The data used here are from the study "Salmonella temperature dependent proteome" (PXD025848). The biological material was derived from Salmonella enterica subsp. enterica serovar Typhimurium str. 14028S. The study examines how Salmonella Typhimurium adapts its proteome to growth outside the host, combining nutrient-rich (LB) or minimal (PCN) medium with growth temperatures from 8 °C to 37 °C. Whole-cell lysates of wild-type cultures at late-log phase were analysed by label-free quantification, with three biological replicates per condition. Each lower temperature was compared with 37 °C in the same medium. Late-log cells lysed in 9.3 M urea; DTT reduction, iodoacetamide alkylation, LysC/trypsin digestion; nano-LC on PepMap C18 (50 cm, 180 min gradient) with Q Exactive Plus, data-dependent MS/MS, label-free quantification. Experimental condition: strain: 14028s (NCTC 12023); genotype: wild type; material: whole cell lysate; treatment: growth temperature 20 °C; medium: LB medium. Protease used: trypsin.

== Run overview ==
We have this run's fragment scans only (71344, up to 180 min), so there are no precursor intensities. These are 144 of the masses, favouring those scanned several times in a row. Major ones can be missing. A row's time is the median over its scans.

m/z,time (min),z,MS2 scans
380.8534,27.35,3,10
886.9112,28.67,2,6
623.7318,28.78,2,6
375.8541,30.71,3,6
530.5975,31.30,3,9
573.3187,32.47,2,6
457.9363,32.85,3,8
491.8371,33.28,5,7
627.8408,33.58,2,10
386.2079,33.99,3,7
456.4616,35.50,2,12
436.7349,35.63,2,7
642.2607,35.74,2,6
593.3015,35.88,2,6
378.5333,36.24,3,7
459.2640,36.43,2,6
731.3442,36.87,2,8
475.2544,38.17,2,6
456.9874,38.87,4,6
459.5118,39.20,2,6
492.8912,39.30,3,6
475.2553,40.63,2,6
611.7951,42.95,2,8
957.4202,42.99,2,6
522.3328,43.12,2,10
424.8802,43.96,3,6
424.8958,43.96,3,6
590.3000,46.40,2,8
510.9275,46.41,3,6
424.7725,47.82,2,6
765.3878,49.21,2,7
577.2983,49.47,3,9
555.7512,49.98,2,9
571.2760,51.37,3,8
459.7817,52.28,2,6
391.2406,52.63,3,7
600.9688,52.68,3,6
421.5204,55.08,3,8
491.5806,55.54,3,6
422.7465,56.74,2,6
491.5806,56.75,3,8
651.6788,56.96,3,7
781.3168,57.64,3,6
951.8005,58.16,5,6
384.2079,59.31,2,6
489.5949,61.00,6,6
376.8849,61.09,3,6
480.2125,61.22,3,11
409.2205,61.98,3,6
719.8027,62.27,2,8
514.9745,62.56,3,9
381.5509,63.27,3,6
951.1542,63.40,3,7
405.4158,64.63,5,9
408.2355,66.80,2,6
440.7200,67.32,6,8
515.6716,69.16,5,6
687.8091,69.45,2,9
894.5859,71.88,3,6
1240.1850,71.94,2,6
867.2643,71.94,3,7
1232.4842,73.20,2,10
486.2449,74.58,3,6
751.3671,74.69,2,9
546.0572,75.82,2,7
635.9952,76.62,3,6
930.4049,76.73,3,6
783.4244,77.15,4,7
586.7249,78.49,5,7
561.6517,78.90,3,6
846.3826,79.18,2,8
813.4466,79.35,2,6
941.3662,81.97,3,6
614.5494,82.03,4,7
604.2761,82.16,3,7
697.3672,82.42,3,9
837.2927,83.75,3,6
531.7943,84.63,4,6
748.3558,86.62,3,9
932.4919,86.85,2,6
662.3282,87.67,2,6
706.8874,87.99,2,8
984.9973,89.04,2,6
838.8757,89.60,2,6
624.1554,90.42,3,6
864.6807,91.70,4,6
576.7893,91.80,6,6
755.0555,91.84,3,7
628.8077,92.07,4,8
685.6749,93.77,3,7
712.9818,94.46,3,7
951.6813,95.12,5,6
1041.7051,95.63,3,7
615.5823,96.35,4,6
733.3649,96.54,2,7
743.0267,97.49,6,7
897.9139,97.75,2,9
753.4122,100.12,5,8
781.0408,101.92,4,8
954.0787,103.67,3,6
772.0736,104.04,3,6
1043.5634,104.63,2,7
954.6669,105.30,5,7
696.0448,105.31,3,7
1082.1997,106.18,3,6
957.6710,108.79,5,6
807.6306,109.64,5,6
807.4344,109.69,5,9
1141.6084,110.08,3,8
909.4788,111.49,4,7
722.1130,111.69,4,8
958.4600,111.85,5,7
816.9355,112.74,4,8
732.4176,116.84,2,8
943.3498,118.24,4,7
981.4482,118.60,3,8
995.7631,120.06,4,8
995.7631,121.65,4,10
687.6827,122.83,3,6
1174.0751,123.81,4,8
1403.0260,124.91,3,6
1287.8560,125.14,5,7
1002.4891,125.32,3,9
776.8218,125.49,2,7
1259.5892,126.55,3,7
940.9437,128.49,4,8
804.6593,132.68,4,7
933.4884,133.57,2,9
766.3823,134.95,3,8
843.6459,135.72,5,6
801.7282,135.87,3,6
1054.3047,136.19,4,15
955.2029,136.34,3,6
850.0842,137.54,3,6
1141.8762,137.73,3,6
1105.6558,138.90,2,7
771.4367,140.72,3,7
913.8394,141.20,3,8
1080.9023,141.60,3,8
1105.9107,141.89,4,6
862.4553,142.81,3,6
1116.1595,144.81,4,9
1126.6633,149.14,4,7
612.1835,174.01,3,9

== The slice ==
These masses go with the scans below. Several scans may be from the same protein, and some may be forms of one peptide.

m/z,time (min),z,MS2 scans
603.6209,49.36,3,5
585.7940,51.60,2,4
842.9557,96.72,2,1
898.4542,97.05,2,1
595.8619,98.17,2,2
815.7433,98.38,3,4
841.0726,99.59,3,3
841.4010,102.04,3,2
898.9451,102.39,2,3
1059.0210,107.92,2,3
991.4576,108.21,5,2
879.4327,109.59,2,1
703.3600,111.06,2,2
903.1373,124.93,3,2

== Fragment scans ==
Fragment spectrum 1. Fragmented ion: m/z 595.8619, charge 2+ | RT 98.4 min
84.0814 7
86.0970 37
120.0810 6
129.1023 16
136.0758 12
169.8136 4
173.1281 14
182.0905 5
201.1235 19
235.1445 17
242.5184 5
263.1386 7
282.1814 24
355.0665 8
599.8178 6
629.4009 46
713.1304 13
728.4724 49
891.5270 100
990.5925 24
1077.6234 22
Matches:
- ISVYVANALLK (very high, 99%)
From: Autoinducer 2-binding protein LsrB (lsrB, Q8ZKQ1)
Assigned peaks: [(629.4009, "y6"), (728.4724, "y7"), (891.5270, "y8"), (990.5925, "y9"), (1077.6234, "y10"), (201.1235, "b2"), (129.1023, "y1-H2O"), (282.1814, "b3-H2O"), (173.1281, "a2"), (235.1445, "internal VY-CO"), (263.1386, "internal VY"), (84.0814, "K-NH3 immonium"), (86.0970, "L/I immonium"), (136.0758, "Y immonium")]

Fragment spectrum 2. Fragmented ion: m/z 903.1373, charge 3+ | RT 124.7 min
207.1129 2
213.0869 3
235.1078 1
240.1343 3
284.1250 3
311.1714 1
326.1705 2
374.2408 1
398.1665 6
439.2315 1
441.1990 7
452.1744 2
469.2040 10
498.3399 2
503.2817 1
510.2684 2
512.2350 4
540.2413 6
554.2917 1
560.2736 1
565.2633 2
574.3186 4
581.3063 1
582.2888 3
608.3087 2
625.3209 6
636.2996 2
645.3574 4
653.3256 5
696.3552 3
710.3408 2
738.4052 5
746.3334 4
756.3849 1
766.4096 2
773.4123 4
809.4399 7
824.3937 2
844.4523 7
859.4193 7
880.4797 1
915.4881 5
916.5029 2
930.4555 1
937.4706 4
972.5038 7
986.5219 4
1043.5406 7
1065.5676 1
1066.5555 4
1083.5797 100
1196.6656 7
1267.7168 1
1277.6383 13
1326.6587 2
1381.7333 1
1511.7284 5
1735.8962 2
Matches:
- AYPDLDAIIAPDANALPAAAQAAENLK (very high, 99%)
From: Autoinducer 2-binding protein LsrB (lsrB, Q8ZKQ1)
Assigned peaks: [(374.2408, "y3"), (503.2817, "y4"), (574.3186, "y5"), (645.3574, "y6"), (773.4123, "y7"), (844.4523, "y8"), (915.4881, "y9"), (986.5219, "y10"), (1083.5797, "y11"), (1196.6656, "y12"), (1381.7333, "y14"), (1735.8962, "y18"), (235.1078, "b2"), (560.2736, "b5"), (746.3334, "b7"), (859.4193, "b8"), (972.5038, "b9"), (1043.5406, "b10"), (1326.6587, "b13"), (1511.7284, "b15"), (756.3849, "y7-NH3"), (1065.5676, "y11-H2O"), (1066.5555, "y11-NH3"), (207.1129, "a2"), (213.0869, "internal PD"), (240.1343, "internal PAA"), (284.1250, "internal APD"), (311.1714, "internal PAAA"), (326.1705, "internal PDL"), (398.1665, "internal PDAN"), (439.2315, "internal PAAAQ"), (441.1990, "internal PDLD"), (469.2040, "internal PDANA"), (510.2684, "internal PAAAQA"), (512.2350, "internal PDLDA"), (582.2888, "internal PDANAL"), (625.3209, "internal PDLDAI")]

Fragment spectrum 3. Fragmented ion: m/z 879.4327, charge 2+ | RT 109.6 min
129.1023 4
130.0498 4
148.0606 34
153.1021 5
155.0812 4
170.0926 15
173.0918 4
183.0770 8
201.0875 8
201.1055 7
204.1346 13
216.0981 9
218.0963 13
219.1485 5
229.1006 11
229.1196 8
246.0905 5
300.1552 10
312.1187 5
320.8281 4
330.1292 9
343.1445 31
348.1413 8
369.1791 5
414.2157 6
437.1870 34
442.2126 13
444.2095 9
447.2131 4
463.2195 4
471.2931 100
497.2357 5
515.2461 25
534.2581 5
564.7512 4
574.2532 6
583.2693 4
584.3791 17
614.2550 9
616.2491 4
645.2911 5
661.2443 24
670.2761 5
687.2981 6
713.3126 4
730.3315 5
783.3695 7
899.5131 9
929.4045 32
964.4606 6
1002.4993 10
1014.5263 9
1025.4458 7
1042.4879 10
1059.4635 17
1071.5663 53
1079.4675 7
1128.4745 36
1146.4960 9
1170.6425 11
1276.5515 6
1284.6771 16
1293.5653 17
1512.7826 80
Matches:
- NMPMNVGDSLDIPGIGK (very high, 99%)
From: Autoinducer 2-binding protein LsrB (lsrB, Q8ZKQ1)
Assigned peaks: [(204.1346, "y2"), (471.2931, "y5"), (584.3791, "y6"), (899.5131, "y9"), (1071.5663, "y11"), (1170.6425, "y12"), (1284.6771, "y13"), (1512.7826, "y15"), (246.0905, "b2"), (343.1445, "b3"), (687.2981, "b6"), (1059.4635, "b10"), (129.1023, "y1-H2O"), (670.2761, "b6-NH3"), (218.0963, "a2"), (155.0812, "internal PG"), (201.1055, "internal MP-CO"), (229.1006, "internal MP"), (229.1196, "internal LD"), (442.2126, "internal PMNV")]

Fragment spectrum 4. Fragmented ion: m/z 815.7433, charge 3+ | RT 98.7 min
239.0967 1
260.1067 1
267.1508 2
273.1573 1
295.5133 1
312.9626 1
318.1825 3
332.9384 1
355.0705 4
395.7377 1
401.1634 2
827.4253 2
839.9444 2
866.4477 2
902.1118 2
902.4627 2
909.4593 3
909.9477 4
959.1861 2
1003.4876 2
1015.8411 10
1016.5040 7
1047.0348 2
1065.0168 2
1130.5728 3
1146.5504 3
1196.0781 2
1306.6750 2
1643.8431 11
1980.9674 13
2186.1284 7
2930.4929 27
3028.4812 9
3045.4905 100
Matches:
- VAFFYSSPTVTDQNQWVKEAK (high, 90%)
From: Autoinducer 2-binding protein LsrB (lsrB, Q8ZKQ1)
Assigned peaks: [(1643.8431, "y14"), (909.4593, "y16^2+"), (1980.9674, "y17"), (318.1825, "b3")]

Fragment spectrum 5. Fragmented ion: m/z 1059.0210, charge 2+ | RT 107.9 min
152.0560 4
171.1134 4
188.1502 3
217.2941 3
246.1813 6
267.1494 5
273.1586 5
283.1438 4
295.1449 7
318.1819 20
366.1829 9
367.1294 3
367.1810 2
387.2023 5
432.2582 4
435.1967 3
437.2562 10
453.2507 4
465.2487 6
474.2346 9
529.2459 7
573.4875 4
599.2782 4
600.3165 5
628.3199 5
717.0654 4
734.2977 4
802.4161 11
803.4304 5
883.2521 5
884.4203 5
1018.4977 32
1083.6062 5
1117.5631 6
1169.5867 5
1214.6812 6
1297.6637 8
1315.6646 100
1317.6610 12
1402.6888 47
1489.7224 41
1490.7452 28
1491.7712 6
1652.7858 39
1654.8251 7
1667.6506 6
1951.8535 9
Compared with scan 4, the neutral mass is about 328.18 Da lighter. The peaks in common include scan 4's b3. Moved by the same mass: that scan's y14 to 1315.6646 (y11 here), y17 to 1652.7858 (y14 here).
Matches:
- VAFFYSSPTVTDQNQWVK (very high, 99%)
From: Autoinducer 2-binding protein LsrB (lsrB, Q8ZKQ1)
Assigned peaks: [(246.1813, "y2"), (432.2582, "y3"), (802.4161, "y6"), (1018.4977, "y8"), (1117.5631, "y9"), (1315.6646, "y11"), (1402.6888, "y12"), (1489.7224, "y13"), (1652.7858, "y14"), (171.1134, "b2"), (318.1819, "b3"), (465.2487, "b4"), (628.3199, "b5"), (1297.6637, "y11-H2O"), (437.2562, "a4"), (600.3165, "a5"), (267.1494, "internal FF-CO"), (295.1449, "internal FF"), (366.1829, "internal AFF"), (529.2459, "internal AFFY")]

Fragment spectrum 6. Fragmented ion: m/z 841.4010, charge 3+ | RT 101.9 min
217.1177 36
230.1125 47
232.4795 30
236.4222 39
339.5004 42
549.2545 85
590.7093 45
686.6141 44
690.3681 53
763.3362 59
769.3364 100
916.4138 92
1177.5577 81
Matches:
- ISQEHPGWEIVTTQFGYN(deam)DATK (low, 55%)
From: Autoinducer 2-binding protein LsrB (lsrB, Q8ZKQ1), if the peptide is right
Assigned peaks: [(549.2545, "y5"), (769.3364, "y7"), (916.4138, "y8"), (1177.5577, "b10"), (230.1125, "internal TQ")]

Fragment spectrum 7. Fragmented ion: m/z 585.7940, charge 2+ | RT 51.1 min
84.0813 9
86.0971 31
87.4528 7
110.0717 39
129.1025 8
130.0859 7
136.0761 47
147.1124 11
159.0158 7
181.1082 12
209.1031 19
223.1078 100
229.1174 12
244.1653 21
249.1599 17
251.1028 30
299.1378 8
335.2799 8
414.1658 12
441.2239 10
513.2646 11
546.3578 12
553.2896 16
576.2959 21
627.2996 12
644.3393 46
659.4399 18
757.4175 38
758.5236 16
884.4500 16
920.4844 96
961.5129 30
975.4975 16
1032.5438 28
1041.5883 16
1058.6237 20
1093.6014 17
Matches:
- SYYINQGTPK (very high, 99%)
From: Autoinducer 2-binding protein LsrB (lsrB, Q8ZKQ1)
Assigned peaks: [(147.1124, "y1"), (244.1653, "y2"), (644.3393, "y6"), (757.4175, "y7"), (920.4844, "y8"), (251.1028, "b2"), (414.1658, "b3"), (129.1025, "y1-H2O"), (130.0859, "y1-NH3"), (513.2646, "y5-NH3"), (223.1078, "a2"), (84.0813, "K-NH3 immonium"), (86.0971, "L/I immonium"), (136.0761, "Y immonium")]

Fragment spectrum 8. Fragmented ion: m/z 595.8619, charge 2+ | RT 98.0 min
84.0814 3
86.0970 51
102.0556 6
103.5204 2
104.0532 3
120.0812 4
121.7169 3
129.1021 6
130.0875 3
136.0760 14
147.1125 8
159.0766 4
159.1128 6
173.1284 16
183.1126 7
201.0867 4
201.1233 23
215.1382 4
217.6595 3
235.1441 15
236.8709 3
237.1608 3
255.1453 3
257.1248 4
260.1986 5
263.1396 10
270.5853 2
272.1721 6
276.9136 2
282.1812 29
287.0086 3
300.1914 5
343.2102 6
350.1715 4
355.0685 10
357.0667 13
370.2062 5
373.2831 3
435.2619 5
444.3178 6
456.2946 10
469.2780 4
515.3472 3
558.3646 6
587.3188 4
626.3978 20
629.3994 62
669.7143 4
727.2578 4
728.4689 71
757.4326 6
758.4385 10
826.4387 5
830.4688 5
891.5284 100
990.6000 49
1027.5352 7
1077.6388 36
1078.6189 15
Same precursor as scan 1 and at about the same time. Recurring here: scan 1's b2, y6, y7, y8, y9 and y10.
Matches:
- ISVYVANALLK (very high, 99%)
From: Autoinducer 2-binding protein LsrB (lsrB, Q8ZKQ1)
Assigned peaks: [(147.1125, "y1"), (260.1986, "y2"), (373.2831, "y3"), (444.3178, "y4"), (558.3646, "y5"), (629.3994, "y6"), (728.4689, "y7"), (891.5284, "y8"), (990.6000, "y9"), (1077.6388, "y10"), (201.1233, "b2"), (300.1914, "b3"), (129.1021, "y1-H2O"), (130.0875, "y1-NH3"), (183.1126, "b2-H2O"), (282.1812, "b3-H2O"), (173.1284, "a2"), (235.1441, "internal VY-CO"), (257.1248, "internal ANA"), (263.1396, "internal VY"), (350.1715, "internal SVY"), (370.2062, "internal ANAL"), (84.0814, "K-NH3 immonium"), (86.0970, "L/I immonium"), (136.0760, "Y immonium")]

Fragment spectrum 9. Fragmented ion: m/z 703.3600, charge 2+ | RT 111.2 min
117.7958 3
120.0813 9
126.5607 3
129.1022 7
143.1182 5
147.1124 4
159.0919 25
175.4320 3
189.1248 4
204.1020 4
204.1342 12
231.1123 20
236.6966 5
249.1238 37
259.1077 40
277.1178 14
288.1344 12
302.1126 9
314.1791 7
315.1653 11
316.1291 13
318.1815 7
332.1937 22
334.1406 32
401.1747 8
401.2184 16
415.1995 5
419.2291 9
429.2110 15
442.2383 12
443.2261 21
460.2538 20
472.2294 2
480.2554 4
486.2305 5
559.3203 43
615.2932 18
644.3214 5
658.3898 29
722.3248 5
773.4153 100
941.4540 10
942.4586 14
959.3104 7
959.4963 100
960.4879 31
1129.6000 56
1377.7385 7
Matches:
- EFGLWDVVQQGK (very high, 99%)
From: Autoinducer 2-binding protein LsrB (lsrB, Q8ZKQ1)
Assigned peaks: [(147.1124, "y1"), (204.1342, "y2"), (332.1937, "y3"), (460.2538, "y4"), (559.3203, "y5"), (658.3898, "y6"), (773.4153, "y7"), (959.4963, "y8"), (480.2554, "y8^2+"), (1129.6000, "y10"), (277.1178, "b2"), (334.1406, "b3"), (129.1022, "y1-H2O"), (315.1653, "y3-NH3"), (442.2383, "y4-H2O"), (443.2261, "y4-NH3"), (259.1077, "b2-H2O"), (316.1291, "b3-H2O"), (429.2110, "b4-H2O"), (615.2932, "b5-H2O"), (249.1238, "a2"), (302.1126, "internal WD"), (318.1815, "internal FGL"), (415.1995, "internal LWD"), (120.0813, "F immonium"), (159.0919, "W immonium")]

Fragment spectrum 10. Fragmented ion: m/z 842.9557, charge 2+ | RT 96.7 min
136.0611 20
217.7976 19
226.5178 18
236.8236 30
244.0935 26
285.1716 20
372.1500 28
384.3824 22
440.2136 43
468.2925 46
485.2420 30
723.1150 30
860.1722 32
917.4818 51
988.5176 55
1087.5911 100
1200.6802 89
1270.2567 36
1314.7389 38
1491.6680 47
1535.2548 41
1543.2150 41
Matches:
- AGNEIIVASNFTPVPR (high, 90%)
From: 1,4-alpha-glucan branching enzyme GlgB (glgB, Q8ZLG5)
Assigned peaks: [(468.2925, "y4"), (917.4818, "y8"), (988.5176, "y9"), (1087.5911, "y10"), (1200.6802, "y11"), (372.1500, "b4"), (485.2420, "b5"), (244.0935, "internal NE")]

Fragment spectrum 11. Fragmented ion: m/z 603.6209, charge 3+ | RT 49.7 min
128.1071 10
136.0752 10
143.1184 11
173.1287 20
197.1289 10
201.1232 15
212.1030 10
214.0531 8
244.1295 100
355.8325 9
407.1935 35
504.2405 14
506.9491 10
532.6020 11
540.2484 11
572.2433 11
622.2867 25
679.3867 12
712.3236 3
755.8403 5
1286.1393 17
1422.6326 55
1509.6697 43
Matches:
- VTVSPNSEQGYHYEAK (low, 60%)
From: Autoinducer 2-binding protein LsrB (lsrB, Q8ZKQ1), if the peptide is right
Assigned peaks: [(1422.6326, "y12"), (1509.6697, "y13"), (201.1232, "b2"), (173.1287, "a2"), (136.0752, "Y immonium")]

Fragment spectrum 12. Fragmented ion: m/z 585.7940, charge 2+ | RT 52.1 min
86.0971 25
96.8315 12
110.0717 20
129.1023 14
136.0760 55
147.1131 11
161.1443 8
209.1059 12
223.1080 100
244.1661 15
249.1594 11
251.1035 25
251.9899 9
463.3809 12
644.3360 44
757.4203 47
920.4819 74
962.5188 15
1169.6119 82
The same precursor as scan 7. Recurring here: that scan's b2, y1, y2, y6, y7 and y8.
Matches:
- SYYINQGTPK (very high, 99%)
From: Autoinducer 2-binding protein LsrB (lsrB, Q8ZKQ1)
Assigned peaks: [(147.1131, "y1"), (244.1661, "y2"), (644.3360, "y6"), (757.4203, "y7"), (920.4819, "y8"), (251.1035, "b2"), (129.1023, "y1-H2O"), (223.1080, "a2"), (86.0971, "L/I immonium"), (136.0760, "Y immonium")]

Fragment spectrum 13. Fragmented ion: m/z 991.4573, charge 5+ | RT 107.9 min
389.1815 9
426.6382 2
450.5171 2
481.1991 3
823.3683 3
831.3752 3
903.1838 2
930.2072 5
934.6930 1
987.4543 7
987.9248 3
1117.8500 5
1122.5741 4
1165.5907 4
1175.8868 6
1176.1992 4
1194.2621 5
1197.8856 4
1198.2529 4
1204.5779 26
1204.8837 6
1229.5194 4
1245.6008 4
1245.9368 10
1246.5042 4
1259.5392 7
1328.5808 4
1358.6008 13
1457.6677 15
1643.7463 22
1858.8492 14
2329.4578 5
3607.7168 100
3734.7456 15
Matches: no reliable match

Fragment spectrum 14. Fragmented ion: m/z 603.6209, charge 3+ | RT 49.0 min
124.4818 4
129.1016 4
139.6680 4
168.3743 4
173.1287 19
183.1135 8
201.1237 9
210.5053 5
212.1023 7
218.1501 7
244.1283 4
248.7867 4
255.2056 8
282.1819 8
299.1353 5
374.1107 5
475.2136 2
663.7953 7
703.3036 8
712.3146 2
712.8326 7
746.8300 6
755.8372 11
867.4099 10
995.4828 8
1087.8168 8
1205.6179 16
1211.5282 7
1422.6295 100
Matches:
- VTVSPNSEQGYHYEAK (high, 90%)
From: Autoinducer 2-binding protein LsrB (lsrB, Q8ZKQ1)
Assigned peaks: [(218.1501, "y2"), (1211.5282, "y10"), (1422.6295, "y12"), (201.1237, "b2"), (129.1016, "y1-H2O"), (703.3036, "y12-NH3^2+"), (183.1135, "b2-H2O"), (282.1819, "b3-H2O"), (173.1287, "a2"), (212.1023, "internal PN"), (299.1353, "internal SPN")]

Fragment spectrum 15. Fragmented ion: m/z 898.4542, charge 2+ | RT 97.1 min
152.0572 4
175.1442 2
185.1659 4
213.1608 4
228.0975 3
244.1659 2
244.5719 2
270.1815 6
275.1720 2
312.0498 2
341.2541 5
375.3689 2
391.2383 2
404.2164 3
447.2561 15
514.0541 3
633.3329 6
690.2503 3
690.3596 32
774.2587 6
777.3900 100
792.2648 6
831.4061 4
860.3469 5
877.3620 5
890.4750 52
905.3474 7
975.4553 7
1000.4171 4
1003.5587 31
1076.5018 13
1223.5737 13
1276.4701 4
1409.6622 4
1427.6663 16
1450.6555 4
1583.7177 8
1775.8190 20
Matches:
- LVGVGFFTSGGNGAQEAGK (very high, 99%)
From: Autoinducer 2-binding protein LsrB (lsrB, Q8ZKQ1)
Assigned peaks: [(275.1720, "y3"), (404.2164, "y4"), (831.4061, "y9"), (975.4553, "y11"), (1076.5018, "y12"), (1223.5737, "y13"), (1427.6663, "y15"), (213.1608, "b2"), (270.1815, "b3"), (1409.6622, "y15-H2O"), (890.4750, "b9-H2O"), (185.1659, "a2")]

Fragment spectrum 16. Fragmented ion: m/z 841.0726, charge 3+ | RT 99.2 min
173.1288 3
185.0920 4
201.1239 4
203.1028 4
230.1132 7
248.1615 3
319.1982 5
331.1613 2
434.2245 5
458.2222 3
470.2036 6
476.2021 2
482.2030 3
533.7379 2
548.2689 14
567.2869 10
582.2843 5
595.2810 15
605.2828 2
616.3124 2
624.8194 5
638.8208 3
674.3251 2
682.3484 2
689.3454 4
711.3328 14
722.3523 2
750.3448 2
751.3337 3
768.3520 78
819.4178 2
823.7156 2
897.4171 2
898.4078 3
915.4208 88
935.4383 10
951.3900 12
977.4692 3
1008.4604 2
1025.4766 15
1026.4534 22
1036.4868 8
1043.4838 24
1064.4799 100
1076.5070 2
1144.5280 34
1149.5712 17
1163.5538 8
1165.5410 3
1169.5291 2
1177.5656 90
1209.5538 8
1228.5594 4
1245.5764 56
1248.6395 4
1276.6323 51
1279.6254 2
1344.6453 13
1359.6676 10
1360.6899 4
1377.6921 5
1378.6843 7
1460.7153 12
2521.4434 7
Matches:
- ISQEHPGWEIVTTQFGYNDATK (very high, 99%)
From: Autoinducer 2-binding protein LsrB (lsrB, Q8ZKQ1)
Assigned peaks: [(248.1615, "y2"), (319.1982, "y3"), (434.2245, "y4"), (548.2689, "y5"), (711.3328, "y6"), (768.3520, "y7"), (915.4208, "y8"), (1043.4838, "y9"), (1144.5280, "y10"), (1245.5764, "y11"), (1344.6453, "y12"), (201.1239, "b2"), (458.2222, "b4"), (595.2810, "b5"), (935.4383, "b8"), (1064.4799, "b9"), (1177.5656, "b10"), (1276.6323, "b11"), (638.8208, "b11^2+"), (1377.6921, "b12"), (689.3454, "b12^2+"), (750.3448, "y7-H2O"), (751.3337, "y7-NH3"), (897.4171, "y8-H2O"), (1025.4766, "y9-H2O"), (1026.4534, "y9-NH3"), (1228.5594, "y11-NH3"), (674.3251, "b6-H2O"), (1359.6676, "b12-H2O"), (1460.7153, "b13-H2O"), (173.1288, "a2"), (567.2869, "a5"), (1036.4868, "a9"), (1149.5712, "a10"), (1248.6395, "a11"), (185.0920, "internal TT-H2O"), (203.1028, "internal TT"), (230.1132, "internal TQ"), (331.1613, "internal TTQ"), (470.2036, "internal PGWE"), (482.2030, "internal SQEH"), (1378.6843, "b12 13C")]

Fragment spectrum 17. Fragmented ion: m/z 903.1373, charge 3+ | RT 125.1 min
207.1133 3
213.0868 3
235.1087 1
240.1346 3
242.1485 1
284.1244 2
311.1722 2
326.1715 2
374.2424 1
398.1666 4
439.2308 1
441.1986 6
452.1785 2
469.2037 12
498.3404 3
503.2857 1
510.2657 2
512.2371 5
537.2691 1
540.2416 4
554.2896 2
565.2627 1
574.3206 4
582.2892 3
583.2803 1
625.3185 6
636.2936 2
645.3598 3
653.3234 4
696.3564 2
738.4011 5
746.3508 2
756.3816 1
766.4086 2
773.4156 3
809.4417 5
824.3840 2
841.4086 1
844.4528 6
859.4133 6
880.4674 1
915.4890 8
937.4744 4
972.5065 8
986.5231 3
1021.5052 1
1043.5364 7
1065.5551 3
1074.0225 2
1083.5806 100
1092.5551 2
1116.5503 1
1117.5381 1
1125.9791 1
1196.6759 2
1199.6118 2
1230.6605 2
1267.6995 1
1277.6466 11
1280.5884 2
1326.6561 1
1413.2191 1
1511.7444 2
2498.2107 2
The same precursor as scan 2 and at about the same time. Shared peaks include that scan's y5, y6, y7, y8, y9, y10, y11 and y12.
Matches:
- AYPDLDAIIAPDANALPAAAQAAENLK (very high, 99%)
From: Autoinducer 2-binding protein LsrB (lsrB, Q8ZKQ1)
Assigned peaks: [(374.2424, "y3"), (503.2857, "y4"), (574.3206, "y5"), (645.3598, "y6"), (773.4156, "y7"), (844.4528, "y8"), (915.4890, "y9"), (986.5231, "y10"), (1083.5806, "y11"), (1196.6759, "y12"), (1267.6995, "y13"), (235.1087, "b2"), (859.4133, "b8"), (972.5065, "b9"), (1043.5364, "b10"), (1326.6561, "b13"), (1511.7444, "b15"), (756.3816, "y7-NH3"), (1065.5551, "y11-H2O"), (841.4086, "b8-H2O"), (207.1133, "a2"), (213.0868, "internal PD"), (240.1346, "internal PAA"), (284.1244, "internal APD"), (311.1722, "internal PAAA"), (326.1715, "internal PDL"), (398.1666, "internal PDAN"), (439.2308, "internal PAAAQ"), (441.1986, "internal PDLD"), (469.2037, "internal PDANA"), (510.2657, "internal PAAAQA"), (512.2371, "internal PDLDA"), (582.2892, "internal PDANAL"), (625.3185, "internal PDLDAI")]

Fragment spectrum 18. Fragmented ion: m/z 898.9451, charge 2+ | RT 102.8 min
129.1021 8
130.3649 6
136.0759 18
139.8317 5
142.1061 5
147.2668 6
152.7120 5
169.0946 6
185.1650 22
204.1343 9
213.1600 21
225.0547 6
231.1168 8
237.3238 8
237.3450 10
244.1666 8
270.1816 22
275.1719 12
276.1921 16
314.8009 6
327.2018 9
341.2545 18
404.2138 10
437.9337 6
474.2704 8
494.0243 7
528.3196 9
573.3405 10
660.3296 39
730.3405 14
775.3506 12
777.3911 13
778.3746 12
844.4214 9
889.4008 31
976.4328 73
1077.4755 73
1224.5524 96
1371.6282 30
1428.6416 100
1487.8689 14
Against scan 15, this peptide measures about 0.98 Da heavier. Recurring here: scan 15's b2, b3, y3 and y4. Moved by the same mass: that scan's y11 to 976.4328, y12 to 1077.4755, y13 to 1224.5524, y15 to 1428.6416.
Matches:
- LVGVGFFTSGGN(deam)GAQEAGK (very high, 98%)
From: Autoinducer 2-binding protein LsrB (lsrB, Q8ZKQ1)
Assigned peaks: [(204.1343, "y2"), (275.1719, "y3"), (404.2138, "y4"), (660.3296, "y7"), (889.4008, "y10"), (976.4328, "y11"), (1077.4755, "y12"), (1224.5524, "y13"), (1371.6282, "y14"), (1428.6416, "y15"), (213.1600, "b2"), (270.1816, "b3"), (573.3405, "b6"), (129.1021, "y1-H2O"), (185.1650, "a2")]

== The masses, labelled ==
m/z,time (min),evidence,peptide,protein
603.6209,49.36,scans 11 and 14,VTVSPNSEQGYHYEAK,lsrB
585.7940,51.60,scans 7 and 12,SYYINQGTPK,lsrB
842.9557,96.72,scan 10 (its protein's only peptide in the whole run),AGNEIIVASNFTPVPR,glgB (rests on one peptide)
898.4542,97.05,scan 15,LVGVGFFTSGGNGAQEAGK,lsrB
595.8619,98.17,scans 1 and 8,ISVYVANALLK,lsrB
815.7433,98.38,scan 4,VAFFYSSPTVTDQNQWVKEAK,lsrB
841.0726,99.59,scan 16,ISQEHPGWEIVTTQFGYNDATK,lsrB
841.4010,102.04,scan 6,ISQEHPGWEIVTTQFGYN(deam)DATK (uncertain),"lsrB, if the peptide is right"
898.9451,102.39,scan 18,LVGVGFFTSGGN(deam)GAQEAGK,lsrB
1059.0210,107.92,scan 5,VAFFYSSPTVTDQNQWVK,lsrB
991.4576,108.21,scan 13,unassigned,-
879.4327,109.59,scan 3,NMPMNVGDSLDIPGIGK,lsrB
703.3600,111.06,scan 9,EFGLWDVVQQGK,lsrB
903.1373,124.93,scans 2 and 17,AYPDLDAIIAPDANALPAAAQAAENLK,lsrB

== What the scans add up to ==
- Scans 1, 2, 3, 4, 5, 7, 8, 9, 12, 14, 15, 16, 17 and 18: 10 peptides of Autoinducer 2-binding protein LsrB (lsrB, Q8ZKQ1). These scans cover residues 36-54, 125-134, 155-175, 178-199, 210-236 and 262-317 of its 340 residues. Scans 6 and 11 may belong here too.